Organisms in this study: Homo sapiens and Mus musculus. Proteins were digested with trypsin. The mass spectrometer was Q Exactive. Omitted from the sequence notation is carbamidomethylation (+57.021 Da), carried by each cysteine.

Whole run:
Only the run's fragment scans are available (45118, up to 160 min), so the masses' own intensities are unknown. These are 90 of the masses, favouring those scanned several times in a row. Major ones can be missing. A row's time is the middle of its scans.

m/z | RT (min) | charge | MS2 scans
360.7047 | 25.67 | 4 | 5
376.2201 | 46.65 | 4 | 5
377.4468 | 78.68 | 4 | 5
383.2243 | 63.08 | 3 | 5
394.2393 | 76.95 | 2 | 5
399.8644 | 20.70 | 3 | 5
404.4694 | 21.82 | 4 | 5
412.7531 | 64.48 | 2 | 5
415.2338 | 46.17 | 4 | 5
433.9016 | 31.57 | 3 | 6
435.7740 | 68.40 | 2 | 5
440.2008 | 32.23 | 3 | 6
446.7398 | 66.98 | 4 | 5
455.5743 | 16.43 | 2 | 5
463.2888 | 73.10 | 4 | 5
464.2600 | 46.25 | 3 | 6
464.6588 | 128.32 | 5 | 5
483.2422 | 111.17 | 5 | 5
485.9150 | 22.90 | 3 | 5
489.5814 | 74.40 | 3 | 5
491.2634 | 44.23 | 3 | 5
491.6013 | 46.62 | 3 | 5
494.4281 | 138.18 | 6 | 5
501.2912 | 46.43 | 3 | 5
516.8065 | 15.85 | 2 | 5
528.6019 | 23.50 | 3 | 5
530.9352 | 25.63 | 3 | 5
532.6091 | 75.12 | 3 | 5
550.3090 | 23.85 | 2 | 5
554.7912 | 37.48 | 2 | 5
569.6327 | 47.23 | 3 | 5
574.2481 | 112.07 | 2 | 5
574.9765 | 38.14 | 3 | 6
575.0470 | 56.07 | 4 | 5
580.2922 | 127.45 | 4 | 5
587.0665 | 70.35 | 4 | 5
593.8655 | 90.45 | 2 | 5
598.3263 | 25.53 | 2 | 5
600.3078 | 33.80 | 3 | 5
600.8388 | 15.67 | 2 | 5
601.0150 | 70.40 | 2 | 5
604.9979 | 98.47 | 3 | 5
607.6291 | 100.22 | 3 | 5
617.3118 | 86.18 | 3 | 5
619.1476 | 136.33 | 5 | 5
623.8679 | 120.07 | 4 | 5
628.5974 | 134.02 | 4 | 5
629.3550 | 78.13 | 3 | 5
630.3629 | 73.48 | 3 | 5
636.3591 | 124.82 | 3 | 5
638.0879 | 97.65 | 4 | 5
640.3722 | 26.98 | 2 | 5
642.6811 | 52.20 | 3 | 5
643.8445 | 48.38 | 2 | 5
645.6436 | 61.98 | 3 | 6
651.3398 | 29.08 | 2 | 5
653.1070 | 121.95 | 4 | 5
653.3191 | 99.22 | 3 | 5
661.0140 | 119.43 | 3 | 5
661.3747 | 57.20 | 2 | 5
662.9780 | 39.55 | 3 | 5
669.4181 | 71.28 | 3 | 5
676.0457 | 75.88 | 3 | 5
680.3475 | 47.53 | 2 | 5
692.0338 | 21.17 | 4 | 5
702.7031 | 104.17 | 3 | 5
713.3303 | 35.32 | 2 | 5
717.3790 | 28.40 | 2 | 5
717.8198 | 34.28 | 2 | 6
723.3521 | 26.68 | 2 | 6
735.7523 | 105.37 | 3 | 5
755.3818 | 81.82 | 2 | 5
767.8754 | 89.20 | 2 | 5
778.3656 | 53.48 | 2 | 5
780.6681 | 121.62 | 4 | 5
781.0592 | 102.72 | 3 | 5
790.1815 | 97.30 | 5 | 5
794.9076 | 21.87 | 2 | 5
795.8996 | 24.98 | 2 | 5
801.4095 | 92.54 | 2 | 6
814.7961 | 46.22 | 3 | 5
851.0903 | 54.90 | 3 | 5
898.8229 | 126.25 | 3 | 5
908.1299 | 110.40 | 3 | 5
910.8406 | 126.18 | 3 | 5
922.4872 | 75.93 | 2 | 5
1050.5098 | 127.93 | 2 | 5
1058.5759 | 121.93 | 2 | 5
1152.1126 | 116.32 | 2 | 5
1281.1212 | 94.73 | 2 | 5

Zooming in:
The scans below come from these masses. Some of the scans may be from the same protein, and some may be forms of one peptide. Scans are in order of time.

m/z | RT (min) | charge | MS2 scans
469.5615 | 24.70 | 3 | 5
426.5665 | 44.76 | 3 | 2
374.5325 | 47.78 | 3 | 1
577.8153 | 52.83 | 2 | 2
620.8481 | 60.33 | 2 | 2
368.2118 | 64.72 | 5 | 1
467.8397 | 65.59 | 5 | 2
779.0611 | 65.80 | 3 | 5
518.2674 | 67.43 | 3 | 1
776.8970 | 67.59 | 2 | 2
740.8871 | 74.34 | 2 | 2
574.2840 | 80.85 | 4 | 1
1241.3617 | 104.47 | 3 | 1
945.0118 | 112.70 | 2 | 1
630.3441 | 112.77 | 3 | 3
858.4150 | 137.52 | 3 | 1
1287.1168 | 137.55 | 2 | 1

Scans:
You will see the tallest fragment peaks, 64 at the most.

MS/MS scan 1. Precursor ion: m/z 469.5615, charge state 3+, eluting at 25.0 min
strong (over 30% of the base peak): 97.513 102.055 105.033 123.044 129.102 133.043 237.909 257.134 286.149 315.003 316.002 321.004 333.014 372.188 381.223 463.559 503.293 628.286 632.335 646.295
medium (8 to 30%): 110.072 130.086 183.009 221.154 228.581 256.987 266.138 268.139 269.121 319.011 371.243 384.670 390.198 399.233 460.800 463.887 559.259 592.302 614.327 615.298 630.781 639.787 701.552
Putative peptide: ERICSEEERAK
Probability correct: 0.99
Other contenders: none
From: MICOS complex subunit MIC19 (CHCHD3, Q9NX63)
Ion assignments:
- a1, 102.06
- y1-H2O, 129.10
- y1-NH3, 130.09
- Imm-C(cam), 133.04
- b2-H2O, 268.14
- b2-NH3, 269.12
- b2, 286.15
- a3, 371.24
- y6-H2O++, 372.19
- b3-H2O, 381.22
- b3, 399.23
- prec-H2O+++, 463.56
- prec-NH3+++, 463.89
- y4, 503.29
- b4, 559.26
- y5-H2O, 614.33
- y5-NH3, 615.30
- b5-H2O, 628.29
- b10++, 630.78
- y5, 632.34
- b5, 646.30

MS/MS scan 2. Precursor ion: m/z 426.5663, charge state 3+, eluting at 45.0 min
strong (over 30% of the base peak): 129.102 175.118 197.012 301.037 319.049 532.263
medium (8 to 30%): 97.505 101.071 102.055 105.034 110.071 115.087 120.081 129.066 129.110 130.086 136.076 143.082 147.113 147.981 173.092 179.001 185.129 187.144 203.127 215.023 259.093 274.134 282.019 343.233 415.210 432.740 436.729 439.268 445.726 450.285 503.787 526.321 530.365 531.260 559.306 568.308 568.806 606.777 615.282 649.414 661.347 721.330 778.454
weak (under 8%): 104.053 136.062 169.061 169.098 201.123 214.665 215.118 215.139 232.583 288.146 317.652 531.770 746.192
Putative peptide: AAEEVEAKFKR
Probability correct: 0.99
Other contenders: none
From: MICOS complex subunit MIC19 (CHCHD3, Q9NX63)
Ion assignments:
- Imm-E, 102.06
- a2, 115.09
- Imm-F, 120.08
- b2, 143.08
- y1, 175.12
- y7++, 439.27
- y3, 450.29
- y8++, 503.79
- y9-H2O++, 559.31
- y9++, 568.31
- y9++ 13C, 568.81
- y5, 649.41
- y6, 778.45

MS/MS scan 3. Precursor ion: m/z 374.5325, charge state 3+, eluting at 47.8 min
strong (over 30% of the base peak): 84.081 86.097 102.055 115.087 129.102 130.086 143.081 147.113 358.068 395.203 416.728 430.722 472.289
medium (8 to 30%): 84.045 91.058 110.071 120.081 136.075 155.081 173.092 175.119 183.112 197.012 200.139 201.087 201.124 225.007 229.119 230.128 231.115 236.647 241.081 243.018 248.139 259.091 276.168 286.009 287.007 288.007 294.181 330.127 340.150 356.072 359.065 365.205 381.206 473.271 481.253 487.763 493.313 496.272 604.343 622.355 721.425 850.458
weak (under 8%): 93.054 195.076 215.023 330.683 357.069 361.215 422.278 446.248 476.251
Relative to scan 2, the neutral mass is about 156.10 Da lighter. The peaks in common include that scan's b2. Moved by the same mass, divided by the ion's charge: scan 2's y3 to 294.18 (y2 here), y5 to 493.31 (y4 here), y6 to 622.36 (y5 here), y7++ to 361.22 (y6++ here).
Putative peptide: AAEEVEAKFK
Probability correct: 0.99
Other contenders: none
From: MICOS complex subunit MIC19 (CHCHD3, Q9NX63)
Ion assignments:
- Imm-E-H2O, 84.05
- Imm-K-NH3, 84.08
- Imm-E, 102.06
- a2, 115.09
- Imm-F, 120.08
- y1-H2O, 129.10
- y1-NH3, 130.09
- b2, 143.08
- y1, 147.11
- y2-H2O, 276.17
- y2, 294.18
- internal AEE, 330.13
- y6++, 361.22
- y7-H2O++, 416.73
- y3, 422.28
- internal EAKF, 476.25
- y8-H2O++, 481.25
- y4, 493.31
- y5-H2O, 604.34
- y5, 622.36
- y6, 721.43
- y7, 850.46

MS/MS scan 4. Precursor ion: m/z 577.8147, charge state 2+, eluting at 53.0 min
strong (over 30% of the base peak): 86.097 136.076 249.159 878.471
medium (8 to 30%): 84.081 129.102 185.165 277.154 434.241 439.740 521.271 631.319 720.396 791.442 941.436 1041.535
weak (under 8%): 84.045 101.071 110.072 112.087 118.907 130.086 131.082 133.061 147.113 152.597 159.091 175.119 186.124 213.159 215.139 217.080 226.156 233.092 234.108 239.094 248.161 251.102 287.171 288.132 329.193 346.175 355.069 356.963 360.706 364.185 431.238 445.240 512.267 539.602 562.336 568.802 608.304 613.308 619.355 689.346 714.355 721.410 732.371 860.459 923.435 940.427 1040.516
Putative peptide: IYSATGKWTK
Probability correct: 0.99
Other contenders: none
From: Leucine--tRNA ligase, mitochondrial (LARS2, Q15031)
Ion assignments:
- Imm-K-NH3, 84.08
- Imm-L/I, 86.10
- y1-H2O, 129.10
- y1-NH3, 130.09
- Imm-Y, 136.08
- y1, 147.11
- Imm-W, 159.09
- internal GK, 186.12
- internal YS-H2O, 233.09
- y2, 248.16
- a2, 249.16
- internal YS, 251.10
- b2, 277.15
- internal TGK, 287.17
- internal WT, 288.13
- b3-H2O, 346.18
- y6++, 360.71
- b3, 364.19
- y3, 434.24
- y8++, 439.74
- y9-H2O++, 512.27
- y9++, 521.27
- y4, 562.34
- y5, 619.36
- y6, 720.40
- y7, 791.44
- y8-H2O, 860.46
- y8, 878.47
- y9, 1041.54

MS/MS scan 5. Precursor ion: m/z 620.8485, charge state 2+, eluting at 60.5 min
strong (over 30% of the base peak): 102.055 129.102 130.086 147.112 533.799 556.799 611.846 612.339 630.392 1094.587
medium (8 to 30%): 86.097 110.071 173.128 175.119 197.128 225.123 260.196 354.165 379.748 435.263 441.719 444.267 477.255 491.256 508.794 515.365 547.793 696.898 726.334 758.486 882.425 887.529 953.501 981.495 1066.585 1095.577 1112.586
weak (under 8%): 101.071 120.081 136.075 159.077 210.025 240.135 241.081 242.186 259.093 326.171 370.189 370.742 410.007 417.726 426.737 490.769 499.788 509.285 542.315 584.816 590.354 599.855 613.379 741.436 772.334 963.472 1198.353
Putative peptide: (-17.03)-QLEEKDRVLK
Probability correct: 0.99
Other contenders: none
From: MICOS complex subunit MIC19 (CHCHD3, Q9NX63)
Ion assignments:
- Imm-L/I, 86.10
- Imm-Q, 101.07
- Imm-E, 102.06
- y1-H2O, 129.10
- y1-NH3, 130.09
- y1, 147.11
- a2, 197.13
- b2, 225.12
- internal EE-H2O, 241.08
- y2-H2O, 242.19
- internal EE, 259.09
- y2, 260.20
- a3, 326.17
- b3, 354.17
- y6-H2O++, 370.74
- y6++, 379.75
- y7-H2O++, 435.26
- b7++, 441.72
- y7++, 444.27
- b8++, 491.26
- y8-H2O++, 499.79
- y8++, 508.79
- y4, 515.37
- b9++, 547.79
- prec-H2O++, 611.85
- prec-NH3++, 612.34
- y5, 630.39
- b6, 726.33
- y6, 758.49
- b7, 882.43
- y7, 887.53
- a8, 953.50
- b8, 981.50
- a9, 1066.59
- b9, 1094.59

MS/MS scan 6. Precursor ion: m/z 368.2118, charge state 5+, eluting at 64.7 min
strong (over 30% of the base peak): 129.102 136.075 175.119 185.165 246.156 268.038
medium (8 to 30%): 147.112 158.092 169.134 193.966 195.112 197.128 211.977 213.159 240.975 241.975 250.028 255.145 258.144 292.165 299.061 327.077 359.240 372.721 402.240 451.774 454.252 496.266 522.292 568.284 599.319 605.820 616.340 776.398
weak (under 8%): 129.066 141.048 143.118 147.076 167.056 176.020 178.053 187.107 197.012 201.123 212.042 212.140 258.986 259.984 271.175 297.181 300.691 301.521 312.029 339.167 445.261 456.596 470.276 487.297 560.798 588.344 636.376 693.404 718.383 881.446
Putative peptide: VLKKQDAFYKEQLAR
Probability correct: 0.99
Other contenders: none
From: MICOS complex subunit MIC19 (CHCHD3, Q9NX63)
Ion assignments:
- Imm-Y, 136.08
- y1-NH3, 158.09
- y1, 175.12
- a2, 185.17
- b2, 213.16
- y2, 246.16
- y3, 359.24
- y6++, 372.72
- y7++, 454.25
- y4-NH3, 470.28
- y4, 487.30
- y5-NH3, 599.32
- y5, 616.34

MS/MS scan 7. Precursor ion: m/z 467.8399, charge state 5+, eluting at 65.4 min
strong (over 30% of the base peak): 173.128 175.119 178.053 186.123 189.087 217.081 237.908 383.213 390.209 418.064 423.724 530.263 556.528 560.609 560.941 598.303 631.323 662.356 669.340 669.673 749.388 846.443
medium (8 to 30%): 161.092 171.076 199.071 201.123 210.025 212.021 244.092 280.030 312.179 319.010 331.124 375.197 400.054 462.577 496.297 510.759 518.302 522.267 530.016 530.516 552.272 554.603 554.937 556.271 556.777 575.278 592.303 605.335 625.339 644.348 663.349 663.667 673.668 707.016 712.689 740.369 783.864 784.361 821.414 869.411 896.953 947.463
Putative peptide: LSENVIDRMKESSPSGSKSQR
Probability correct: 0.99
Other contenders: none
From: MICOS complex subunit MIC19 (CHCHD3, Q9NX63)
Ion assignments:
- a2, 173.13
- y1, 175.12
- b2, 201.12
- internal SEN, 331.12
- y7++, 375.20
- y3, 390.21
- y8++, 423.72
- y10++, 510.76
- y4, 518.30
- y14+++, 522.27
- y15+++, 560.61
- y15+++ 13C, 560.94
- y11++, 575.28
- y16+++, 598.30
- y5, 605.34
- y17+++, 631.32
- y6-H2O, 644.35
- y6, 662.36
- y18+++, 669.34
- y18+++ 13C, 669.67
- y7, 749.39
- y8, 846.44
- y16++, 896.95

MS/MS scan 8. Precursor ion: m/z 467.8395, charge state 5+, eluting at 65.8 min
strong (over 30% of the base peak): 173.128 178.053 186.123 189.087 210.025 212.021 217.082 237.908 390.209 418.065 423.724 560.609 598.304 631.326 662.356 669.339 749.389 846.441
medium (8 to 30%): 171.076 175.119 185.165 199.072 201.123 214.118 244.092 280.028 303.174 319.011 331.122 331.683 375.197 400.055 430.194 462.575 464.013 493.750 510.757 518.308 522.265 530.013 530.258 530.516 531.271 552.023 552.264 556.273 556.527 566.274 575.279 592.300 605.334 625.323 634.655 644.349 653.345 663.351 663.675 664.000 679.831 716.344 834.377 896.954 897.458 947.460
Same precursor as scan 7 and at about the same time. Recurring here: scan 7's y10++, y11++, y14+++, y15+++, y16++, y16+++, y17+++ and y18+++.
Putative peptide: LSENVIDRMKESSPSGSKSQR
Probability correct: 0.99
Other contenders: none
From: MICOS complex subunit MIC19 (CHCHD3, Q9NX63)
Ion assignments:
- a2, 173.13
- y1, 175.12
- internal NV-CO, 186.12
- internal SE-CO, 189.09
- internal SE-H2O, 199.07
- b2, 201.12
- internal NV, 214.12
- internal SE, 217.08
- internal EN, 244.09
- y2, 303.17
- internal SEN, 331.12
- y6++, 331.68
- y7++, 375.20
- y3, 390.21
- y8++, 423.72
- internal SENV, 430.19
- y10++, 510.76
- y4, 518.31
- y14+++, 522.27
- internal DRMK, 531.27
- y15+++, 560.61
- y11-H2O++, 566.27
- y11++, 575.28
- y16+++, 598.30
- y5, 605.33
- y17+++, 631.33
- y6-H2O, 644.35
- y6, 662.36
- y18+++, 669.34
- y7, 749.39
- y8, 846.44
- y16++, 896.95
- y16++ 13C, 897.46

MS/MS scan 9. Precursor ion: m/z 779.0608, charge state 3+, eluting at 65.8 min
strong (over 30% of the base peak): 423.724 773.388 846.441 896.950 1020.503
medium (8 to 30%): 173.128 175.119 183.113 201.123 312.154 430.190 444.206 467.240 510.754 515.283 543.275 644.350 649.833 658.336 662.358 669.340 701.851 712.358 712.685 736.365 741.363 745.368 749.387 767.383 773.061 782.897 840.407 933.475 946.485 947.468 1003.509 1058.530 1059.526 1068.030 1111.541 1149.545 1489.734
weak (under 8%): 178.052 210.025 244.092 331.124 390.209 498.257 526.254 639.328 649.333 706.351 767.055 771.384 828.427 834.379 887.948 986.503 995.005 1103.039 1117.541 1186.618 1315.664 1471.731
Same neutral mass as scan 8, in a different charge state and at about the same time. The peaks in common include that scan's y3, y6, y7, y8, y8++, y10++, y16++ and y18+++.
Putative peptide: LSENVIDRMKESSPSGSKSQR
Probability correct: 0.99
Other contenders: none
From: MICOS complex subunit MIC19 (CHCHD3, Q9NX63)
Ion assignments:
- a2, 173.13
- y1, 175.12
- b2-H2O, 183.11
- b2, 201.12
- internal EN, 244.09
- b3-H2O, 312.15
- internal SEN, 331.12
- y3, 390.21
- y8++, 423.72
- internal SENV, 430.19
- b4, 444.21
- y9++, 467.24
- y10++, 510.75
- a5, 515.28
- b5-NH3, 526.25
- b5, 543.28
- y12++, 639.33
- y6-H2O, 644.35
- b11-H2O++, 649.33
- b11-H2O++ 13C, 649.83
- b11++, 658.34
- y6, 662.36
- y18+++, 669.34
- b12++, 701.85
- y19+++, 712.36
- b13-H2O++, 736.37
- y20+++, 741.36
- b13++, 745.37
- y7, 749.39
- b7, 771.38
- prec-H2O+++, 773.06
- prec-NH3+++, 773.39
- y14++, 782.90
- y8-H2O, 828.43
- y15++, 840.41
- y8, 846.44
- y16-H2O++, 887.95
- y16++, 896.95
- y9, 933.48
- y17++, 946.49
- y18++, 1003.51
- y10, 1020.50
- b9, 1058.53
- b9 13C, 1059.53
- y19++, 1068.03
- y20-NH3++, 1103.04
- y20++, 1111.54
- y11, 1149.55
- b10, 1186.62
- b11, 1315.66
- b13-H2O, 1471.73
- b13, 1489.73

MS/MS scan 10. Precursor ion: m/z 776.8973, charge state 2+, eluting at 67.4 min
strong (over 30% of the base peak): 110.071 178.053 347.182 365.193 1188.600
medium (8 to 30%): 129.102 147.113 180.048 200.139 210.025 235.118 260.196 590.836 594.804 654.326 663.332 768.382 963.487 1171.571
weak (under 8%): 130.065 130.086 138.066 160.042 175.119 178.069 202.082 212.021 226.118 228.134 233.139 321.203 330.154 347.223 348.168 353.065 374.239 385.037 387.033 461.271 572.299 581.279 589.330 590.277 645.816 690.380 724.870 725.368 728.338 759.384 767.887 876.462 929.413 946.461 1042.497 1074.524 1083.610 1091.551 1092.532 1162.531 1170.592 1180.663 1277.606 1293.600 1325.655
Putative peptide: NLHPQSWTQSNIK
Probability correct: 0.99
Other contenders: none
From: Leucine--tRNA ligase, mitochondrial (LARS2, Q15031)
Ion assignments:
- Imm-H, 110.07
- y1-H2O, 129.10
- y1-NH3, 130.09
- y1, 147.11
- a2, 200.14
- internal SN, 202.08
- internal PQ, 226.12
- b2, 228.13
- internal HP, 235.12
- y2, 260.20
- b3-H2O, 347.18
- b3-NH3, 348.17
- b3, 365.19
- y3, 374.24
- y4, 461.27
- b5-H2O, 572.30
- b10-H2O++, 581.28
- y5, 589.33
- b10++, 590.28
- y10++, 594.80
- y11-H2O++, 654.33
- y11++, 663.33
- y6, 690.38
- internal PQSWTQ, 728.34
- prec-H2O++, 767.89
- prec-NH3++, 768.38
- y7, 876.46
- b8-H2O, 946.46
- y8, 963.49
- y9, 1091.55
- b9, 1092.53
- b10-NH3, 1162.53
- y10-H2O, 1170.59
- y10-NH3, 1171.57
- y10, 1188.60
- b11, 1293.60
- y11, 1325.66

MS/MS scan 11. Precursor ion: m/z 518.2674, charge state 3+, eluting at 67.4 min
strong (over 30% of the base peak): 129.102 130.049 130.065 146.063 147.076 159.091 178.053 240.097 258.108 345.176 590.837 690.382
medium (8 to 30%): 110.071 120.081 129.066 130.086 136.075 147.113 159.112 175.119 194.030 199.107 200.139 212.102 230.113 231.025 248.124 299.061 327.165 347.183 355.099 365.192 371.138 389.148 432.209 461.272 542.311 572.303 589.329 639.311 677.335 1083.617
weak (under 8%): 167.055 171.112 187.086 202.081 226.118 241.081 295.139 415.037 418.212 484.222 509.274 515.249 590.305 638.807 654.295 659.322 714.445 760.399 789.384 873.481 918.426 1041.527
The same neutral mass as scan 10, at another charge and at about the same time. The peaks in common include that scan's b3, y1, y4, y5 and y6.
Putative peptide: NLHPQSWTQSNIK
Probability correct: 0.99
Other contenders: none
From: Leucine--tRNA ligase, mitochondrial (LARS2, Q15031)
Ion assignments:
- Imm-H, 110.07
- y1-H2O, 129.10
- y1-NH3, 130.09
- y1, 147.11
- Imm-W, 159.09
- a2, 200.14
- b3-H2O, 347.18
- b3, 365.19
- b7++, 432.21
- y4, 461.27
- y5, 589.33
- b5, 590.31
- b6-H2O, 659.32
- b6, 677.34
- y6, 690.38

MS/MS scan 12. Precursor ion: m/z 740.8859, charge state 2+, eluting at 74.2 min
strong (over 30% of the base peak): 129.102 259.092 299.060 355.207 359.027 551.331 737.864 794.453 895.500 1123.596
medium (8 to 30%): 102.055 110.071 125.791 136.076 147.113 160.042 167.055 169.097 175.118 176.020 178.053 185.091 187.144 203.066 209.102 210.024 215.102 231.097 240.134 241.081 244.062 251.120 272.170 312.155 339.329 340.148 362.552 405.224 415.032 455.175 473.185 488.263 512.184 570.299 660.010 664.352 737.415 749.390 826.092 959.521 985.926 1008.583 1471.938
Putative peptide: EEVDLTGSVPVHAK
Probability correct: 0.99
Other contenders: none
From: Leucine--tRNA ligase, mitochondrial (LARS2, Q15031)
Ion assignments:
- a1, 102.06
- Imm-H, 110.07
- y1-H2O, 129.10
- y1, 147.11
- internal HA, 209.10
- internal VD, 215.10
- a2, 231.10
- b2-H2O, 241.08
- b2, 259.09
- b3-H2O, 340.15
- y3, 355.21
- internal PVHA, 405.22
- b4-H2O, 455.18
- b4, 473.19
- y5, 551.33
- y8, 794.45
- y9, 895.50
- y10, 1008.58
- y11, 1123.60

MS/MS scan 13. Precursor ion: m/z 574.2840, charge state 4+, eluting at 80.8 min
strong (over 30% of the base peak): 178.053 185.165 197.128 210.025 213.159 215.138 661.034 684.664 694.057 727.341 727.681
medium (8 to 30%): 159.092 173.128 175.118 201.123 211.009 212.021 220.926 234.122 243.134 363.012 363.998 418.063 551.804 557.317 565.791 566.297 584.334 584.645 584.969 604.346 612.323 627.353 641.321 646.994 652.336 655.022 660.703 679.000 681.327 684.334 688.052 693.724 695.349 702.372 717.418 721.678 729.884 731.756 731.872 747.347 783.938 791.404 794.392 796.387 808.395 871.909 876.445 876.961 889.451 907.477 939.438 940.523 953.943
Putative peptide: LEERSSEFYRVTTEQYQK selected as M+1
Probability correct: 0.80
Other contenders: none
From: MICOS complex subunit MIC19 (CHCHD3, Q9NX63), if the peptide is right
Ion assignments:
- a2, 215.14
- b2, 243.13
- y4, 566.30
- y15+++, 641.32
- y16+++, 684.33
- y16+++ 13C, 684.66
- y17+++, 727.34
- y17+++ 13C, 727.68
- y11++, 731.87
- y6, 796.39

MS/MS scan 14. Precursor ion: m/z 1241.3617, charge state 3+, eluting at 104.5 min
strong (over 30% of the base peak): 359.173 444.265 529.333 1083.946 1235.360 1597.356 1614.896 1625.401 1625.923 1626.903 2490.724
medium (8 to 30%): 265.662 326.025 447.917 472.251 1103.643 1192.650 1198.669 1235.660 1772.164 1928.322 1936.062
Putative peptide: none found

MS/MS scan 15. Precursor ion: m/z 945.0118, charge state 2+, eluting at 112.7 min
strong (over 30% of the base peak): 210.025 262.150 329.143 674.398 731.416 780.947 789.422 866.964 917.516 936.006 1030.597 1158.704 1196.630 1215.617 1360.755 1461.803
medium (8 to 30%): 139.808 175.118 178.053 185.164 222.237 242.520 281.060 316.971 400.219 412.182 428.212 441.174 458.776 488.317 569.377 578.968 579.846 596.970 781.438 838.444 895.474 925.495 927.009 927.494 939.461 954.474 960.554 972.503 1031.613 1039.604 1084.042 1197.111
Putative peptide: VGGDVTSDKLKDWLISR
Probability correct: 0.99
Other contenders: none
From: Leucine--tRNA ligase, mitochondrial (LARS2, Q15031)
Ion assignments:
- y1, 175.12
- y2, 262.15
- b4, 329.14
- a5, 400.22
- b5, 428.21
- y4, 488.32
- y9++, 579.85
- y5, 674.40
- y13++, 780.95
- y6, 789.42
- y14++, 838.44
- y15++, 866.96
- y16++, 895.47
- y7, 917.52
- prec-H2O++, 936.01
- b10-H2O, 954.47
- b10, 972.50
- y8, 1030.60
- y9, 1158.70
- b12, 1215.62
- y11, 1360.76
- y12, 1461.80

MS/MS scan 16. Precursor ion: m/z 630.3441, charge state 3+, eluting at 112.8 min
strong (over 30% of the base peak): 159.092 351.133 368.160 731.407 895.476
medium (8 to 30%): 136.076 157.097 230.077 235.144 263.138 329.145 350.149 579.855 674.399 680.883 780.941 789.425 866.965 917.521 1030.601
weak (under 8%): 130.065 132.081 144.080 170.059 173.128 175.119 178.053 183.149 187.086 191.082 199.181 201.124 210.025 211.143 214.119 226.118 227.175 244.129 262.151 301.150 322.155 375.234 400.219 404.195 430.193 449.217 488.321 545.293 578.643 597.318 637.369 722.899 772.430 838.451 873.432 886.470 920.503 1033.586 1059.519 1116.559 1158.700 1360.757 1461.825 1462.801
The same neutral mass as scan 15, in a different charge state and at about the same time. Shared peaks include scan 15's y8, y9, y9++, y11, y13++, y14++, y15++ and y16++.
Putative peptide: VGGDVTSDKLKDWLISR
Probability correct: 0.99
Other contenders: none
From: Leucine--tRNA ligase, mitochondrial (LARS2, Q15031)
Ion assignments:
- b2, 157.10
- Imm-W, 159.09
- internal VT-CO, 173.13
- y1, 175.12
- internal LI-CO, 199.18
- internal VT, 201.12
- b3, 214.12
- internal LI, 227.18
- internal GGD, 230.08
- internal DK, 244.13
- y2, 262.15
- a4, 301.15
- b4, 329.15
- y3, 375.23
- y4, 488.32
- y9++, 579.86
- y16+++, 597.32
- y10++, 637.37
- y5, 674.40
- y11++, 680.88
- y12-NH3++, 722.90
- y12++, 731.41
- y13-NH3++, 772.43
- y13++, 780.94
- y6, 789.43
- y14++, 838.45
- y15++, 866.97
- y16-H2O++, 886.47
- y16++, 895.48
- y7, 917.52
- y8, 1030.60
- y9, 1158.70
- y11, 1360.76

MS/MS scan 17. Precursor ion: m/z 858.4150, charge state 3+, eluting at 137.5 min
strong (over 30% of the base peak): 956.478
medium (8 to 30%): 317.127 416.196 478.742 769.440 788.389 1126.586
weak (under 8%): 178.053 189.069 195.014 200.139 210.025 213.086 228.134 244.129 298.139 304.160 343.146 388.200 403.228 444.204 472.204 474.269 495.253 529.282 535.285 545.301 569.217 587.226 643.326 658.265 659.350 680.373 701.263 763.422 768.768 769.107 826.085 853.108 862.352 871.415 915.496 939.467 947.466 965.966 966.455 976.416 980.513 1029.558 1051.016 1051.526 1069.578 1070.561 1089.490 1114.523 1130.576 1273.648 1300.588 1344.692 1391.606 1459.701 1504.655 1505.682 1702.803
Putative peptide: GMQVINPMGWDAFGLPAENAAVER
Probability correct: 0.99
Other contenders: none
From: Leucine--tRNA ligase, mitochondrial (LARS2, Q15031)
Ion assignments:
- b2, 189.07
- internal QV-CO, 200.14
- internal QV, 228.13
- internal PAE, 298.14
- y2, 304.16
- b3, 317.13
- internal NPM, 343.15
- a4, 388.20
- y3, 403.23
- b4, 416.20
- internal PMGW, 472.20
- y4, 474.27
- y9++, 478.74
- b5, 529.28
- y10++, 535.29
- y5, 545.30
- internal PMGWD, 587.23
- b6, 643.33
- internal PMGWDA, 658.27
- y6, 659.35
- y7, 788.39
- b8, 871.42
- y9-NH3, 939.47
- y9, 956.48
- y18++, 965.97
- y10, 1069.58
- b10, 1114.52
- y11, 1126.59
- y12, 1273.65
- b12, 1300.59
- y13, 1344.69
- y14, 1459.70
- b14, 1504.66
- y16, 1702.80

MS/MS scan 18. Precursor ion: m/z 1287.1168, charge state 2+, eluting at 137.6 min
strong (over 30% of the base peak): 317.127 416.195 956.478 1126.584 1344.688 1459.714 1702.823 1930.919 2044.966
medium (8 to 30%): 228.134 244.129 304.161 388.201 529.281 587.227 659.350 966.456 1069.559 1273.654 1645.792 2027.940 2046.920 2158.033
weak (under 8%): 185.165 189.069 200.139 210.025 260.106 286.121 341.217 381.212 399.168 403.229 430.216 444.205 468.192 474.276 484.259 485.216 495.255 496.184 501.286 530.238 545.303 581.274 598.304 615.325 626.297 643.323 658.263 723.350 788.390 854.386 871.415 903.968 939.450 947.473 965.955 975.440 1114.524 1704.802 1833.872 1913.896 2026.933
Same neutral mass as scan 17, in a different charge state and at about the same time. Shared peaks include that scan's y9, y10, y11, y12, y13, y14, y16 and y18++.
Putative peptide: GMQVINPMGWDAFGLPAENAAVER
Probability correct: 0.99
Other contenders: none
From: Leucine--tRNA ligase, mitochondrial (LARS2, Q15031)
Ion assignments:
- b2, 189.07
- internal QV-CO, 200.14
- internal QV, 228.13
- internal MQ, 260.11
- internal PMG, 286.12
- y2, 304.16
- b3, 317.13
- internal QVI, 341.22
- a4, 388.20
- b4-NH3, 399.17
- y3, 403.23
- b4, 416.20
- a5, 501.29
- b5, 529.28
- y5, 545.30
- internal PMGWD, 587.23
- a6, 615.33
- b6-NH3, 626.30
- b6, 643.32
- internal PMGWDA, 658.26
- y6, 659.35
- b7-NH3, 723.35
- y7, 788.39
- b8-NH3, 854.39
- b8, 871.42
- y9-NH3, 939.45
- y9, 956.48
- y18++, 965.96
- y18++ 13C, 966.46
- y10, 1069.56
- b10, 1114.52
- y11, 1126.58
- y12, 1273.65
- y13, 1344.69
- y14, 1459.71
- y15, 1645.79
- y16, 1702.82
- y17, 1833.87
- y18-NH3, 1913.90
- y18, 1930.92
- y19-H2O, 2026.93
- y19-NH3, 2027.94
- y19, 2044.97
- y20, 2158.03

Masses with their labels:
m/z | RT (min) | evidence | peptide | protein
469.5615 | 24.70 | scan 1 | ERICSEEERAK | CHCHD3
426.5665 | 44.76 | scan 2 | AAEEVEAKFKR | CHCHD3
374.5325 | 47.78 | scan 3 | AAEEVEAKFK | CHCHD3
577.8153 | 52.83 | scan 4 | IYSATGKWTK | LARS2
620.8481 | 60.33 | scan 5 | (-17.03)-QLEEKDRVLK | CHCHD3
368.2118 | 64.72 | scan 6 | VLKKQDAFYKEQLAR | CHCHD3
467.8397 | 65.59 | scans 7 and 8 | LSENVIDRMKESSPSGSKSQR | CHCHD3
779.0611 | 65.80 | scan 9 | LSENVIDRMKESSPSGSKSQR | CHCHD3
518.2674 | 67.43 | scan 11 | NLHPQSWTQSNIK | LARS2
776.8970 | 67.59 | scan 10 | NLHPQSWTQSNIK | LARS2
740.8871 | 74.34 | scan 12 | EEVDLTGSVPVHAK | LARS2
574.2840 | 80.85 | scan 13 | LEERSSEFYRVTTEQYQK selected as M+1 (uncertain) | CHCHD3, if the peptide is right
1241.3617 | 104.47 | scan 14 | unknown | -
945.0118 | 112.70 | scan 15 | VGGDVTSDKLKDWLISR | LARS2
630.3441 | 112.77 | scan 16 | VGGDVTSDKLKDWLISR | LARS2
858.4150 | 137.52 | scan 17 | GMQVINPMGWDAFGLPAENAAVER | LARS2
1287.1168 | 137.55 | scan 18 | GMQVINPMGWDAFGLPAENAAVER | LARS2

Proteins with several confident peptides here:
- Scans 1, 2, 3, 5, 6, 7, 8 and 9: 6 peptides of MICOS complex subunit MIC19 (CHCHD3, Q9NX63). These scans cover residues 28-48, 109-119, 126-147 and 166-176 of its 227 residues. Scan 13 may belong here too.
- Scans 4, 10, 11, 12, 15, 16, 17 and 18: 5 peptides of Leucine--tRNA ligase, mitochondrial (LARS2, Q15031). These scans cover residues 40-49, 119-155, 435-451 and 615-628 of its 903 residues.